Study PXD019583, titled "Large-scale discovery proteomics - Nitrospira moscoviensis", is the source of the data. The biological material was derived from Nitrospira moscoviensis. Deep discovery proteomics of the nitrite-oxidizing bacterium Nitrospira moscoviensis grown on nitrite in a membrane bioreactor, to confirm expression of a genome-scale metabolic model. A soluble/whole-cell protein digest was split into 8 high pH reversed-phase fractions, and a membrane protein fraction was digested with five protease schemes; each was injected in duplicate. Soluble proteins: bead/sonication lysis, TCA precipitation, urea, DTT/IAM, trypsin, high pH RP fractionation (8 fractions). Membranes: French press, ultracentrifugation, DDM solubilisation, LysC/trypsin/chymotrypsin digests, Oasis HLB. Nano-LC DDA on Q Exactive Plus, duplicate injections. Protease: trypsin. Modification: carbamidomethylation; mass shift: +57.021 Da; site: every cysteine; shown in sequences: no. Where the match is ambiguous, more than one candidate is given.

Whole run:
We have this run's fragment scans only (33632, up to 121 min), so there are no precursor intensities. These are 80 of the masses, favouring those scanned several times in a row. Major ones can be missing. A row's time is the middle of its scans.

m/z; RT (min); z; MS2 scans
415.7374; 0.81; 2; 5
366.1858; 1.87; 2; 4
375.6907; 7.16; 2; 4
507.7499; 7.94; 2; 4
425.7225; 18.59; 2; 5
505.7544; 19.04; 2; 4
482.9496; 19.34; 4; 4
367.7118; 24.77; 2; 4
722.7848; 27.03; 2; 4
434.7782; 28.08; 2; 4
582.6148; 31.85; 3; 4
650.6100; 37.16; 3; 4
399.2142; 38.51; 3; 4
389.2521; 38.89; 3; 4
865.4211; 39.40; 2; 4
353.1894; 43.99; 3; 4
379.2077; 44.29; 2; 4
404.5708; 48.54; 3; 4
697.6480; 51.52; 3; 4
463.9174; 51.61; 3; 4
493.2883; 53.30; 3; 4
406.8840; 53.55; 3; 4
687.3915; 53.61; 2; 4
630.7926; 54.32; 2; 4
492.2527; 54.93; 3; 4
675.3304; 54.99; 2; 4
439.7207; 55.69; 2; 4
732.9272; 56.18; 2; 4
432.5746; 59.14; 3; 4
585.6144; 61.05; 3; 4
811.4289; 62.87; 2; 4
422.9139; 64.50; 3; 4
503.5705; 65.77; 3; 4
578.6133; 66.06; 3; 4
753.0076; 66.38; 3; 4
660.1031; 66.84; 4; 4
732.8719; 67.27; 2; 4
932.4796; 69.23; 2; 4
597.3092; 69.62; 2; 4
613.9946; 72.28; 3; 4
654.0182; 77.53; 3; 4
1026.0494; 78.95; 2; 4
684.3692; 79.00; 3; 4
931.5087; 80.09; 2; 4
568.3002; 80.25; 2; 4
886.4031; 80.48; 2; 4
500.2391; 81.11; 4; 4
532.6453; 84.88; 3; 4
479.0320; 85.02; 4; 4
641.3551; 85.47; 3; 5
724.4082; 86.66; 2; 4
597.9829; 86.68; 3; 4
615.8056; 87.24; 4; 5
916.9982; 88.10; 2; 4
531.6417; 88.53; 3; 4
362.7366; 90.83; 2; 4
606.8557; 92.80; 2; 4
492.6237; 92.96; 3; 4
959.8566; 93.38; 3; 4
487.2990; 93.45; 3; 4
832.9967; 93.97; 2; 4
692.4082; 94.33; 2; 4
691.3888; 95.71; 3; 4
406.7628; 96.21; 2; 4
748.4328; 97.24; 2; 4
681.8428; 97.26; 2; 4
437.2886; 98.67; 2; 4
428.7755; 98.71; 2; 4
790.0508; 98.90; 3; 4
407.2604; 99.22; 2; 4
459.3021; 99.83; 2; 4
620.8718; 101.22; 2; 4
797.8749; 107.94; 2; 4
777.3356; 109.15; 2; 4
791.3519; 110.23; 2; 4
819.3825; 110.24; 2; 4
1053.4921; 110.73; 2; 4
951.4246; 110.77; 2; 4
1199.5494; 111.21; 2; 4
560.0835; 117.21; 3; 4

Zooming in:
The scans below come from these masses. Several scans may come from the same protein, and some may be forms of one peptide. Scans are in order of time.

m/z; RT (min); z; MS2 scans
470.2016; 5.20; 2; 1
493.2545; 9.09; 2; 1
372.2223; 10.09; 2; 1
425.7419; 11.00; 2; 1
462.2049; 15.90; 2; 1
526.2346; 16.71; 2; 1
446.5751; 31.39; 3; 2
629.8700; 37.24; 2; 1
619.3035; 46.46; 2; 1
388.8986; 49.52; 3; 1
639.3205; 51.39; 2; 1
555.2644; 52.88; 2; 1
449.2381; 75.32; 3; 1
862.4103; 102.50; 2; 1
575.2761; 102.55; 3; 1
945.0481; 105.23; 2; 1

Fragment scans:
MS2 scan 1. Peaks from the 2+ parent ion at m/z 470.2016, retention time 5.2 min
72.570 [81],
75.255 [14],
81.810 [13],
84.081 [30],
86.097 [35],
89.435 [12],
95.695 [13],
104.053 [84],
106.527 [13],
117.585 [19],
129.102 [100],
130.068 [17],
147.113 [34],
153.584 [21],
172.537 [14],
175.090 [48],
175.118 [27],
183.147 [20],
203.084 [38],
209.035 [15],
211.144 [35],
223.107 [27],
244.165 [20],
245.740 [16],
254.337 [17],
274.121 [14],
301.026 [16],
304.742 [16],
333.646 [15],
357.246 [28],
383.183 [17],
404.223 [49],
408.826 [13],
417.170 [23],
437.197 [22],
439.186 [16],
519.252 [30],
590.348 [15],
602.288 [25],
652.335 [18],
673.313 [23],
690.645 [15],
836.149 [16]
Leading candidate: MAAM[+15.9949]DGATR (0.99)
Annotation: imm M 104.053; a2 175.090; y1 175.118; b2 203.084; b3 274.121; y6++ 333.646; y4 404.223; y5 519.252; y6-CH4SO 602.288

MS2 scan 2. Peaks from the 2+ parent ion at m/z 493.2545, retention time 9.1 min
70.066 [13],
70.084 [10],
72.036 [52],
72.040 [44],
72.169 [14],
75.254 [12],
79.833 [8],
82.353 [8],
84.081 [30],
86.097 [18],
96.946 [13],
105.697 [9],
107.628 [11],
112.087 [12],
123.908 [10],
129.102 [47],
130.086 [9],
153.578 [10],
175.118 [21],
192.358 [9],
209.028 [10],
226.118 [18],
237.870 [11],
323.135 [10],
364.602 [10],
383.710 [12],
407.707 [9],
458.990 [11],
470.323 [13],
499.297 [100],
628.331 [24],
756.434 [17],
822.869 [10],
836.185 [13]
Leading candidate: DNKEPNIR (0.98)
Annotation: imm P 70.066; imm K-NH3 84.081; imm L/I 86.097; imm R-NH3 112.087; y1 175.118; y4 499.297; y5 628.331; y6 756.434

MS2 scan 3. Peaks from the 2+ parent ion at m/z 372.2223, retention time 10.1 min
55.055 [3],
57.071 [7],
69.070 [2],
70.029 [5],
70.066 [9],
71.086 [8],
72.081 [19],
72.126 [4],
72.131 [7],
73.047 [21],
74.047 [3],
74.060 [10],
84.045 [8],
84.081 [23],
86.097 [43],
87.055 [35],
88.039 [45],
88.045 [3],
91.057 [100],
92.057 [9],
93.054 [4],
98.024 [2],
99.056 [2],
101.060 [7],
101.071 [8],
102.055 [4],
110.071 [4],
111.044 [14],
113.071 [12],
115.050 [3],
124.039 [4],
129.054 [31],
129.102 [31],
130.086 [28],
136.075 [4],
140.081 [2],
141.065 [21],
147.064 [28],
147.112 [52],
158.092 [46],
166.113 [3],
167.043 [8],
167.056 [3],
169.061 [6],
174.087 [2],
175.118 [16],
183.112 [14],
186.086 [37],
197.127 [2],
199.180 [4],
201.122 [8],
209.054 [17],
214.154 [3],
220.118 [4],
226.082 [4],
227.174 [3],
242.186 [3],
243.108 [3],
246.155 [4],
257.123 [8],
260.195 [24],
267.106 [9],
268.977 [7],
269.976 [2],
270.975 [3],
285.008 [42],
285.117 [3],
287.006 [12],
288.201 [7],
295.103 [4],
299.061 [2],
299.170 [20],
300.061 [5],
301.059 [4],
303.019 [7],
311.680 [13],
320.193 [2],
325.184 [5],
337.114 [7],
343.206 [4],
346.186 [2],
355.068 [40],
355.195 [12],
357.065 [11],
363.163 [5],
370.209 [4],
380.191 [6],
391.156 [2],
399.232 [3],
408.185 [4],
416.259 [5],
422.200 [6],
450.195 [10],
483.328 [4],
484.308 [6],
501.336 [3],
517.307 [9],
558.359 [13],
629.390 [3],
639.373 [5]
Leading candidate: NAGQLIK (0.99)
Annotation: imm Q-NH3 84.045; imm K-NH3 84.081; imm L/I 86.097; a1 87.055; imm Q 101.071; y1-H2O 129.102; y1-NH3 130.086; y1 147.112; a2 158.092; b2-NH3 169.061; b2 186.086; b3-NH3 226.082; y2-H2O 242.186; b3 243.108; int. AGQ 257.123; y2 260.195; int. GQL 299.170; int. AGQL 370.209; y4-H2O 483.328; y4-NH3 484.308; y4 501.336; y5 558.359; y6 629.390

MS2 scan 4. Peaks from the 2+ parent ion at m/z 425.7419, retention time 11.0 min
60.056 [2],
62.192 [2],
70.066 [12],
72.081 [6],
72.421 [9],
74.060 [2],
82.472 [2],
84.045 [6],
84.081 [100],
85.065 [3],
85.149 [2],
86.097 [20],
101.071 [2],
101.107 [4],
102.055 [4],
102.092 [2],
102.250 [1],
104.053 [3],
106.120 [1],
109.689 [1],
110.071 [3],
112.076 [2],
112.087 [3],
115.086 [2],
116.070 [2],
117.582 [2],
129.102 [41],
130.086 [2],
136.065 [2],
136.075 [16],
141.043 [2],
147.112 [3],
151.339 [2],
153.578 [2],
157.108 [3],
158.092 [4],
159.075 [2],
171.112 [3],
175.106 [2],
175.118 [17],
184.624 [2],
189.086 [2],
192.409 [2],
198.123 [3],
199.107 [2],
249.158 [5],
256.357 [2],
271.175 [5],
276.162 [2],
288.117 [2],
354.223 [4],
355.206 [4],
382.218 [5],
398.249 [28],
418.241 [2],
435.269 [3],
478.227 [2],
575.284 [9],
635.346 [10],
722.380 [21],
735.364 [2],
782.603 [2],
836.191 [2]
Leading candidate: KSAEFLR (0.99)
Annotation: imm E-H2O 84.045; imm K-NH3 84.081; imm L/I 86.097; a1 101.107; imm E 102.055; imm R-NH3 112.087; y1-H2O 157.108; y1-NH3 158.092; y1 175.118; b2-H2O 198.123; b2-NH3 199.107; y2-NH3 271.175; int. SAE 288.117; y3-NH3 418.241; y3 435.269; y5 635.346; y6 722.380

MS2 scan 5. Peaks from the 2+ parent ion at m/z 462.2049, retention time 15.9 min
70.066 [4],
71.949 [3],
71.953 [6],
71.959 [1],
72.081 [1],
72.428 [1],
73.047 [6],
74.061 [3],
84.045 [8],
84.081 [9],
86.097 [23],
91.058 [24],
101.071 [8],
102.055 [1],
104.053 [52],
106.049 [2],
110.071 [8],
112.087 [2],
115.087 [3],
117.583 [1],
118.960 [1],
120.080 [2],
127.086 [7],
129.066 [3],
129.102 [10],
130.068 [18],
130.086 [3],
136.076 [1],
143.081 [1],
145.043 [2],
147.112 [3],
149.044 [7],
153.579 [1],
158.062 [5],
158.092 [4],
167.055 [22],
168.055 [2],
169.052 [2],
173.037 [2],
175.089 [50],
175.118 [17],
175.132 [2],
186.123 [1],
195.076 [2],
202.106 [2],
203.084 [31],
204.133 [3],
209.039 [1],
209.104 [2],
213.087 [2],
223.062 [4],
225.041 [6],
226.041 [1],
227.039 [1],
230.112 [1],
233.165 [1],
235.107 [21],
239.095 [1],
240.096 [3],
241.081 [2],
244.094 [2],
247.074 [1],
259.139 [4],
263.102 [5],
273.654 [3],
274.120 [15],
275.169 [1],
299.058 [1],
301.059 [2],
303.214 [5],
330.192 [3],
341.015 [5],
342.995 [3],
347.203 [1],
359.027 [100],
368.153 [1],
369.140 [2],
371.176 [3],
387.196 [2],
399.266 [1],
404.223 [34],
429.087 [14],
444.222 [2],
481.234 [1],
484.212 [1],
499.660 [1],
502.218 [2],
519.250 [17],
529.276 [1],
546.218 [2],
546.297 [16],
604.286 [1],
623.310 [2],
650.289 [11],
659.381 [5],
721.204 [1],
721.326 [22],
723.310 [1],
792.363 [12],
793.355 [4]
Compared with scan 1, this peptide measures about 15.99 Da lighter. The peaks in common include scan 1's b2, b3, y1, y4 and y5.
Leading candidate: MAAMDGATR (0.99)
Annotation: imm T 74.061; imm M 104.053; imm R-NH3 112.087; y1-NH3 158.092; a2 175.089; y1 175.118; b2 203.084; int. GAT 230.112; int. DGA 244.094; y2-NH3 259.139; b3 274.120; y3 347.203; y4-NH3 387.196; y4 404.223; y5-NH3 502.218; y5 519.250; y6 650.289; y7 721.326; y8 792.363

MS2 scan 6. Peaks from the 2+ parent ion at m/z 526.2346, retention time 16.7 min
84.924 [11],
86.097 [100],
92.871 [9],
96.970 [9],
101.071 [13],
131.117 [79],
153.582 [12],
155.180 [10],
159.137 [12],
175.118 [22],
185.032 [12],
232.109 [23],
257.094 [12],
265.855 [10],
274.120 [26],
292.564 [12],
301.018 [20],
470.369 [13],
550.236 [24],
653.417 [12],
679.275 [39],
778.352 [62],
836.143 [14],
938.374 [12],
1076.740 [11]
Leading candidate: LCVECQSR (0.99)
Annotation: imm L/I 86.097; imm Q 101.071; y1 175.118; b2 274.120; y4 550.236; y5 679.275; y6 778.352; y7 938.374

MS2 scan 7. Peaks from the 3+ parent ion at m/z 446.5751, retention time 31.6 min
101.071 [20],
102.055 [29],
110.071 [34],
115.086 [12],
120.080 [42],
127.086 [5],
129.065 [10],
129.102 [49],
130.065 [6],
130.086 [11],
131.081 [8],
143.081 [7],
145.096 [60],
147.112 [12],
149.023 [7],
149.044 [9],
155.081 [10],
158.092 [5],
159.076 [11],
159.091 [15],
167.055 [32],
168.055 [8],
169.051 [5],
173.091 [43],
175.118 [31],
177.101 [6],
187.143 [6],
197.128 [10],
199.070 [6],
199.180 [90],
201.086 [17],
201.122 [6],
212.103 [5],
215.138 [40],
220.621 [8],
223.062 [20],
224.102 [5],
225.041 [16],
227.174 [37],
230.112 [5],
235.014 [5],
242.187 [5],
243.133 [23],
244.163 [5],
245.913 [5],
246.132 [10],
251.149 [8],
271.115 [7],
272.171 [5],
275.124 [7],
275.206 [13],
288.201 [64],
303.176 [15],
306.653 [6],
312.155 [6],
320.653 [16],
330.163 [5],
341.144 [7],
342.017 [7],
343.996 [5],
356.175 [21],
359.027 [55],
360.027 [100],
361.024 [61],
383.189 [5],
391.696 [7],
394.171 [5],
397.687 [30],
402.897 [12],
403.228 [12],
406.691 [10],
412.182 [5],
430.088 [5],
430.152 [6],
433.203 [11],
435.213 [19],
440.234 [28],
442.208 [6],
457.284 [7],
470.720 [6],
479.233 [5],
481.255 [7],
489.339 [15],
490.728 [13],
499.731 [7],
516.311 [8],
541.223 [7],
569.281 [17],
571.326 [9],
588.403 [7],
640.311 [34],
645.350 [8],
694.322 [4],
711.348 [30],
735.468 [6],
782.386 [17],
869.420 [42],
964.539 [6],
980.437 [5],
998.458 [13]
Leading candidate: ILLESAAAEHGAR (0.99)
Annotation: imm E 102.055; imm H 110.071; y1-NH3 158.092; y1 175.118; a2 199.180; int. SAA-H2O 212.103; y4++ 220.621; b2 227.174; int. SAA 230.112; y3 303.176; int. LES-H2O 312.155; int. LES 330.163; y7++ 356.175; y8++ 391.696; y9++ 435.213; y4 440.234; y10-H2O++ 490.728; y10++ 499.731; y5 569.281; y6 640.311; y7-NH3 694.322; y7 711.348; y8 782.386; y9 869.420; y10 998.458

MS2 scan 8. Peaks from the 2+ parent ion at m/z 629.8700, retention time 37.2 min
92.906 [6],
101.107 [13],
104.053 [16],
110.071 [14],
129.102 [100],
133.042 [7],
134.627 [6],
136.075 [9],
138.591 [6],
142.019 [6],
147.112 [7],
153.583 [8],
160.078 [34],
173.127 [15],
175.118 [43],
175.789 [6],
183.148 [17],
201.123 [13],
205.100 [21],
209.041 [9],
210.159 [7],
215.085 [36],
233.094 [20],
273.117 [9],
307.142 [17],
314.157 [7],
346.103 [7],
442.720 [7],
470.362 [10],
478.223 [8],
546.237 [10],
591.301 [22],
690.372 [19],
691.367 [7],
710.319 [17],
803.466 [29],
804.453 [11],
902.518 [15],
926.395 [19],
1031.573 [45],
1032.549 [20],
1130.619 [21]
Leading candidate: KVEVLVITSDR (0.99)
Annotation: a1 101.107; y1 175.118; b2-H2O 210.159; y2-NH3 273.117; y4 478.223; y5 591.301; y6 690.372; y7 803.466; y8 902.518; y9 1031.573; y10 1130.619

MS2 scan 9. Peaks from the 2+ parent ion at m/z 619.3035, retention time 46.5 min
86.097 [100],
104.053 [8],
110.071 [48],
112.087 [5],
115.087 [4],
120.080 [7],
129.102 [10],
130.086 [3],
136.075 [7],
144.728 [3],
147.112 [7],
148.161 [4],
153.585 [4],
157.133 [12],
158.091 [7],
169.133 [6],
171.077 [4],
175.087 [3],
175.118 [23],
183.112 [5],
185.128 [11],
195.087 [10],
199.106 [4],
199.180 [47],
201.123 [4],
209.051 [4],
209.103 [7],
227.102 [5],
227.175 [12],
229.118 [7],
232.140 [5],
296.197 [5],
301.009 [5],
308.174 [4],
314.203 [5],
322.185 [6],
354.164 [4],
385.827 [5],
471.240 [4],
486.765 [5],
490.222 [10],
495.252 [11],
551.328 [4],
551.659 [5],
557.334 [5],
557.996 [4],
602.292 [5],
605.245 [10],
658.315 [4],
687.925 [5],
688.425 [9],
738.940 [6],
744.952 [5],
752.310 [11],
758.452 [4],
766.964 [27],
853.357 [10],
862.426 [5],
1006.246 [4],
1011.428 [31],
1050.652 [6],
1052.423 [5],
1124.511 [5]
Leading candidate: LLSATFDEEGR (0.99)
Annotation: imm L/I 86.097; imm R-NH3 112.087; imm F 120.080; y1-NH3 158.091; y1 175.118; int. LS-H2O 183.112; a2 199.180; int. LS 201.123; b2 227.175; y2 232.140; b3-H2O 296.197; b3 314.203; y4 490.222; y5 605.245; y6 752.310; y7 853.357; y9 1011.428; y10 1124.511

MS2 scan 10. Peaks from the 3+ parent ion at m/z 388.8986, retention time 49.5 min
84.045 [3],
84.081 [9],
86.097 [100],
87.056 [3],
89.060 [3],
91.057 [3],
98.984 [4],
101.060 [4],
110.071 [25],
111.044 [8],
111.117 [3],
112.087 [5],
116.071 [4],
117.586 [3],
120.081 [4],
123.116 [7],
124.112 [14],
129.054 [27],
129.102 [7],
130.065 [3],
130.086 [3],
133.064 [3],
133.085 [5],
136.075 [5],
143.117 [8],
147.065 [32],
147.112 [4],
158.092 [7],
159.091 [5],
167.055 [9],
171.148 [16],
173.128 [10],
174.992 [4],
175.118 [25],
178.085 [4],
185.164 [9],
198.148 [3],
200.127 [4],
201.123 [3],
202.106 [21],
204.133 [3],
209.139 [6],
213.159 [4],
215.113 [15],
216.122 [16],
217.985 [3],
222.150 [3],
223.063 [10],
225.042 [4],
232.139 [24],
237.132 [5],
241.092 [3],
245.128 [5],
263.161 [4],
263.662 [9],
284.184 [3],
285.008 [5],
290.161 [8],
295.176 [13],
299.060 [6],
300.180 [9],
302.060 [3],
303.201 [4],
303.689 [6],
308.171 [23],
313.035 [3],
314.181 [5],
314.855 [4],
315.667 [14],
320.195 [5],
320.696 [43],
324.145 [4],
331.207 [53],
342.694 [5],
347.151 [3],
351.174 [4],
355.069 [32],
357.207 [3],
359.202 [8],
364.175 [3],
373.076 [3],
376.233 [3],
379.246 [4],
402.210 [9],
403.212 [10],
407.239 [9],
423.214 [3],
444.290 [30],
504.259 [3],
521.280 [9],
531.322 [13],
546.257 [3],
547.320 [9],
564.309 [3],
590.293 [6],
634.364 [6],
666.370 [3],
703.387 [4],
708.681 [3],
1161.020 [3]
Leading candidate: GLHVNLSIVGR (0.99)
Annotation: imm L/I 86.097; imm N 87.056; imm H 110.071; imm R-NH3 112.087; a2 143.117; y1-NH3 158.092; y1 175.118; y2-NH3 215.113; y2 232.139; b3-H2O 290.161; b3 308.171; y3-NH3 314.181; y3 331.207; int. HVN 351.174; a4 379.246; b4 407.239; y4 444.290; b5-NH3 504.259; b5 521.280; y5 531.322; b6 634.364; b7-H2O 703.387

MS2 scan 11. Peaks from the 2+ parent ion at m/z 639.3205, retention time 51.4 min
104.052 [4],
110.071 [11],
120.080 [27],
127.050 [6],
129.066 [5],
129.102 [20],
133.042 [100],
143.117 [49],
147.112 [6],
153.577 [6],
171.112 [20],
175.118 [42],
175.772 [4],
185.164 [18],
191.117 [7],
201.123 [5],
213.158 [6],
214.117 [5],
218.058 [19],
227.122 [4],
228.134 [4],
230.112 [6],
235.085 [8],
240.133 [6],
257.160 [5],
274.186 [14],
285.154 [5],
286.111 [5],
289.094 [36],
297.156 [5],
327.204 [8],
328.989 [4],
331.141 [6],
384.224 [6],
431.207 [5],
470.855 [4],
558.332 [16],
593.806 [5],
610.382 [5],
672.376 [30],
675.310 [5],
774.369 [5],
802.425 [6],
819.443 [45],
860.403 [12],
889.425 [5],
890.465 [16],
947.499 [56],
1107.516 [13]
Leading candidate: GLCGAFNGNIVR (0.99)
Annotation: imm F 120.080; int. GA 129.066; imm C(cam) 133.042; a2 143.117; b2 171.112; y1 175.118; int. IV-CO 185.164; int. IV 213.158; int. CG 218.058; int. NI 228.134; y2-NH3 257.160; y2 274.186; int. GNI 285.154; int. NGN 286.111; int. CGA 289.094; int. NIV 327.204; b3 331.141; int. GNIV 384.224; y5 558.332; y6 672.376; y7-NH3 802.425; y7 819.443; y9 947.499

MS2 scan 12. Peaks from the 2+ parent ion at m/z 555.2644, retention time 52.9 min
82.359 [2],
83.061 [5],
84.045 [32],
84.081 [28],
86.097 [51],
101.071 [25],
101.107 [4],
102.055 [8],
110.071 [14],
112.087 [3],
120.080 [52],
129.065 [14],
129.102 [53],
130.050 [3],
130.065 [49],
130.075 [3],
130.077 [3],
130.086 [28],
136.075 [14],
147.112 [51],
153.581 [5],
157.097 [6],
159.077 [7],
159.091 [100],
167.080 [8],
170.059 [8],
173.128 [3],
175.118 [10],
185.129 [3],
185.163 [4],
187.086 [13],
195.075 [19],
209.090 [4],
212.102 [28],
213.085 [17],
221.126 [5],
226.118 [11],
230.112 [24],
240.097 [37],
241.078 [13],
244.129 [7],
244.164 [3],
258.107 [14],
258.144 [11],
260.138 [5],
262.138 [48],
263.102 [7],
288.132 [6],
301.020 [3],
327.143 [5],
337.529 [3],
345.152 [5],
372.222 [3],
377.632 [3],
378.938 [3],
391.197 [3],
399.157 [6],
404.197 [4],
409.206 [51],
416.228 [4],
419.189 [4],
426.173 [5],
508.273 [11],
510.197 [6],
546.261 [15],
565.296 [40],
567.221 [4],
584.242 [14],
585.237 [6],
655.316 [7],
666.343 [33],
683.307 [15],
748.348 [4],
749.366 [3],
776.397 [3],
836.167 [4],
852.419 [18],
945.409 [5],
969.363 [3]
Leading candidate: QEWTGVFDK (0.99)
Annotation: imm E-H2O 84.045; imm K-NH3 84.081; a1 101.071; imm K 101.107; imm E 102.055; imm F 120.080; y1-H2O 129.102; y1-NH3 130.086; y1 147.112; int. GV 157.097; int. TG 159.077; imm W 159.091; a2 230.112; b2-H2O 240.097; b2-NH3 241.078; y2-H2O 244.129; b2 258.107; int. TGV 258.144; int. WT-CO 260.138; y2 262.138; int. FD 263.102; int. WT 288.132; int. WTG-H2O 327.143; int. WTG 345.152; y3-H2O 391.197; y3 409.206; int. GVFD 419.189; b3-H2O 426.173; y4 508.273; precursor-H2O++ 546.261; y5 565.296; b5-H2O 584.242; y6 666.343; b6-H2O 683.307; y7 852.419; b8-H2O 945.409

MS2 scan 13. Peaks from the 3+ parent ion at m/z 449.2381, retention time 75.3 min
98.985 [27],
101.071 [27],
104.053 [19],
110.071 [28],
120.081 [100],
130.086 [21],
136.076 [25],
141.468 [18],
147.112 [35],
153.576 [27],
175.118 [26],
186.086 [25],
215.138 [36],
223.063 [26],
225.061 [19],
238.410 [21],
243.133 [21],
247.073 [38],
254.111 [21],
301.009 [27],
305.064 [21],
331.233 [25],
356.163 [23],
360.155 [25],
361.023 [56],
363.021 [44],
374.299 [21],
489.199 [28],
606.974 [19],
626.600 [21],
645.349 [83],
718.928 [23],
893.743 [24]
Leading candidate: ELMDIVGGAEALK (0.90)
Annotation: imm M 104.053; y1-NH3 130.086; y1 147.112; int. GGA 186.086; a2 215.138; b2 243.133; y3 331.233; b3-H2O 356.163; int. LMD 360.155; b4 489.199; y7 645.349

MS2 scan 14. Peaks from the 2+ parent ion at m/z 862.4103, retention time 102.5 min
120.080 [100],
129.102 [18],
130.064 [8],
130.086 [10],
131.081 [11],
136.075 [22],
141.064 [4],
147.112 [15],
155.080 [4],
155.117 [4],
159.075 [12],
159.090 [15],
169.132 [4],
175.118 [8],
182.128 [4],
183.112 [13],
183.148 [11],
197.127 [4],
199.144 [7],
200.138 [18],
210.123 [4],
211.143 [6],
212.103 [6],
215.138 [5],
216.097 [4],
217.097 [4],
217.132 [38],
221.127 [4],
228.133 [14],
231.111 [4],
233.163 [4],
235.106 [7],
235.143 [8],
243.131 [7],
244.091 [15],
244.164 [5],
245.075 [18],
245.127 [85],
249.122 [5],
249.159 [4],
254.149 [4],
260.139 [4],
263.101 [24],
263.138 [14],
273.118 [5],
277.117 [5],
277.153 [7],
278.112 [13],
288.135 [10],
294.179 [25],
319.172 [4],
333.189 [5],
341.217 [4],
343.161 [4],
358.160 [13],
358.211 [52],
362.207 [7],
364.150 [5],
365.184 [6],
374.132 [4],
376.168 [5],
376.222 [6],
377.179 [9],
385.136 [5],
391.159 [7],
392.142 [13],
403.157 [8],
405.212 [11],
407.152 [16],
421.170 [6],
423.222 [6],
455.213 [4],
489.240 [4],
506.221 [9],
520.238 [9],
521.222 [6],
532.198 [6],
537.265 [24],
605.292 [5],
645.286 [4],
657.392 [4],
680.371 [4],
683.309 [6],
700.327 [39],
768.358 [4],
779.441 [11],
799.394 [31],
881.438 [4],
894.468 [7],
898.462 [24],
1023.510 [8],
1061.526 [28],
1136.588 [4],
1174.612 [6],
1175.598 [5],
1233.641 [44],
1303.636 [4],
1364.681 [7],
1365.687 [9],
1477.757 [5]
Leading candidate: GTFDELYVVYNEFK (0.99)
Annotation: imm F 120.080; y1-H2O 129.102; y1-NH3 130.086; a2 131.081; imm Y 136.075; b2-H2O 141.064; y1 147.112; b2 159.075; y2-NH3 277.153; b3-H2O 288.135; y2 294.179; int. DEL 358.160; int. YVV 362.207; int. TFD 364.150; int. FDE-H2O 374.132; int. LYV 376.222; int. VYN 377.179; int. NEF 391.159; int. FDE 392.142; b4-H2O 403.157; y3-H2O 405.212; int. YNE 407.152; b4 421.170; y3 423.222; int. VYNE 506.221; y4-NH3 520.238; int. DELY 521.222; b5-H2O 532.198; y4 537.265; b6-H2O 645.286; y5 700.327; y6 799.394; y7-NH3 881.438; y7 898.462; y8 1061.526; y9 1174.612

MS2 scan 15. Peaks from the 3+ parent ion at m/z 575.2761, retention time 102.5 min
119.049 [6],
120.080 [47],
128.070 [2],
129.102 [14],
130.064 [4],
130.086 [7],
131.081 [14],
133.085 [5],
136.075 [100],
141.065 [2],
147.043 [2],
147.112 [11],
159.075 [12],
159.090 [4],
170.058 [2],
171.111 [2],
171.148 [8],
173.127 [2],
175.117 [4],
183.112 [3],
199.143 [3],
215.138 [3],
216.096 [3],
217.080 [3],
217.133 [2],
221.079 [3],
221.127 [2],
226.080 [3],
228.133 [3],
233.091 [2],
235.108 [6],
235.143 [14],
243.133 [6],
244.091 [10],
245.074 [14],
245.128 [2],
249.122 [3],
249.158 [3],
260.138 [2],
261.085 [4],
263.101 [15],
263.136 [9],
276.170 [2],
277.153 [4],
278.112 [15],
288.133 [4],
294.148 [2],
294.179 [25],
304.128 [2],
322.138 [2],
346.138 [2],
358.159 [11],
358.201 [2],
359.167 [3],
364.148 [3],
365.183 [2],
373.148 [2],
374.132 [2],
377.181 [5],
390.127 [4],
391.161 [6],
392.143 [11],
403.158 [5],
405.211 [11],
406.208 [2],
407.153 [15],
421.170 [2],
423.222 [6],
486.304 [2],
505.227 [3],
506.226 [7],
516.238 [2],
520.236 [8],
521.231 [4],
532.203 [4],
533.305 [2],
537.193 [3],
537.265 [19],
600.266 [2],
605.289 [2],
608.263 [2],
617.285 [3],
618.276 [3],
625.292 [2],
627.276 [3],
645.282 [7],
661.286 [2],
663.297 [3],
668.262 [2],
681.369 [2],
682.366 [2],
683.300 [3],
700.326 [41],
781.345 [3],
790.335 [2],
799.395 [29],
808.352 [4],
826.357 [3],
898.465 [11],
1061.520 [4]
Same neutral mass as scan 14, in a different charge state and at about the same time. Recurring here: scan 14's y1, y2, y3, y4, y5, y6, y7 and y8.
Leading candidate: GTFDELYVVYNEFK (0.99)
Annotation: imm F 120.080; y1-H2O 129.102; y1-NH3 130.086; a2 131.081; imm Y 136.075; b2-H2O 141.065; y1 147.112; b2 159.075; int. VV-CO 171.148; int. VV 199.143; int. EL-CO 215.138; int. NE-CO 216.096; int. DE-CO 217.080; int. TF-CO 221.127; int. NE-H2O 226.080; int. FD-CO 235.108; int. YV-CO 235.143; int. EL 243.133; int. NE 244.091; int. DE 245.074; int. TF 249.122; int. FD 263.101; int. YV 263.136; y2-H2O 276.170; y2-NH3 277.153; int. YN 278.112; b3-H2O 288.133; y2 294.179; int. TFD-H2O 346.138; int. DEL 358.159; int. TFD 364.148; int. NEF-H2O 373.148; int. FDE-H2O 374.132; int. VYN 377.181; int. NEF 391.161; int. FDE 392.143; b4-H2O 403.158; y3-H2O 405.211; int. YNE 407.153; b4 421.170; y3 423.222; int. FDEL 505.227; int. VYNE 506.226; y4-NH3 520.236; b5-H2O 532.203; y4 537.265; b6-H2O 645.282; b6 663.297; y5-NH3 683.300; y5 700.326; y6 799.395; b7-H2O 808.352; b7 826.357; y7 898.465; y8 1061.520

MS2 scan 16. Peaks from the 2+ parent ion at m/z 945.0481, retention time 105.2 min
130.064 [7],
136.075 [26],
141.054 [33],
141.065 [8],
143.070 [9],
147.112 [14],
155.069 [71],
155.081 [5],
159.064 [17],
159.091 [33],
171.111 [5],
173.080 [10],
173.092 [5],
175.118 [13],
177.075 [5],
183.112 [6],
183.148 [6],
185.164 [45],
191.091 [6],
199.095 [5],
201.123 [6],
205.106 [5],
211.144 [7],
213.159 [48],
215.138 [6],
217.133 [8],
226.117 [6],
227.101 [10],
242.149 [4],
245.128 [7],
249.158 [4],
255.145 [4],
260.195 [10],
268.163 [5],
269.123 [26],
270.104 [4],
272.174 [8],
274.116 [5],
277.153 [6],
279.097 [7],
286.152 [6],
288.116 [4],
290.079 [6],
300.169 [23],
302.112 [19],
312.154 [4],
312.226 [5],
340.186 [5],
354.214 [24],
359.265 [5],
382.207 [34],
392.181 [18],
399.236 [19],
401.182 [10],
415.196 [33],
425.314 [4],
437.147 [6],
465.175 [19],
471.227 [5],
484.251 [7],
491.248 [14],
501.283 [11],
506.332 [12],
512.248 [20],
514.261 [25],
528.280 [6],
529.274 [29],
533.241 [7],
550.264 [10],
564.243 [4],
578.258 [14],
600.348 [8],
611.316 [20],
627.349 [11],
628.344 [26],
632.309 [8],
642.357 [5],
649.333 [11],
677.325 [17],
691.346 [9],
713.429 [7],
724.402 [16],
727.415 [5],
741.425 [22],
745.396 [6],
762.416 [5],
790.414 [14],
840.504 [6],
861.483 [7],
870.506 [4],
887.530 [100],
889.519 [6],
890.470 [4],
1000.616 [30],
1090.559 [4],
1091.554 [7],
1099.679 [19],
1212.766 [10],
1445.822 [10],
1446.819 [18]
Leading candidate: VLYDWLVIPGNLFVLK (0.99)
Annotation: imm Y 136.075; y1 147.112; imm W 159.091; a2 185.164; b2 213.159; y2 260.195; int. IPG 268.163; int. PGN 269.123; y3 359.265; int. IPGN 382.207; int. LYD 392.181; int. WLV 399.236; int. DWL 415.196; int. YDW 465.175; b4 491.248; y4 506.332; int. DWLV 514.261; int. PGNLF 529.274; int. LYDW 578.258; int. PGNLFV 628.344; a5 649.333; b5 677.325; a6 762.416; b6 790.414; y8-NH3 870.506; y8 887.530; y9 1000.616; y10 1099.679; y11 1212.766

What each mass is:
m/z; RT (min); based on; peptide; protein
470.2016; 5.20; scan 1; MAAM[+15.9949]DGATR; atpG
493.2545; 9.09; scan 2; DNKEPNIR; Uncharacterized protein (A0A0K2GGZ7)
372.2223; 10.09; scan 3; NAGQLIK; atpG
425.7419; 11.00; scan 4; KSAEFLR; atpG
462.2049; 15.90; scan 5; MAAMDGATR; atpG
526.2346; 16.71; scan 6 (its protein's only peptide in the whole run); LCVECQSR; dksA (rests on one peptide)
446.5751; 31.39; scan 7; ILLESAAAEHGAR; atpG
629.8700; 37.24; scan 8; KVEVLVITSDR; atpG
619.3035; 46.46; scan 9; LLSATFDEEGR; Uncharacterized protein (A0A0K2GGZ7)
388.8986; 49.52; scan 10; GLHVNLSIVGR; atpG
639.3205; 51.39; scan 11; GLCGAFNGNIVR; atpG
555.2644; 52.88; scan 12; QEWTGVFDK; atpG
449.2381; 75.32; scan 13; ELMDIVGGAEALK; atpG
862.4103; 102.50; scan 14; GTFDELYVVYNEFK; atpG
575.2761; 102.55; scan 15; GTFDELYVVYNEFK; atpG
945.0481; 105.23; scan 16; VLYDWLVIPGNLFVLK; Uncharacterized protein (A0A0K2GGZ7)

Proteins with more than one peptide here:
- Scans 1, 3, 4, 5, 7, 8, 10, 11, 12, 13, 14 and 15: 10 peptides of ATP synthase gamma chain (atpG, A0A0K2G6Y5). These scans cover residues 75-104, 110-120, 135-143, 163-176, 235-263 and 280-292 of its 292 residues.
- Scans 2, 9 and 16: 3 peptides of Uncharacterized protein (NITMOv2_3849, A0A0K2GGZ7). These scans cover residues 82-92, 162-169 and 221-236 of its 266 residues.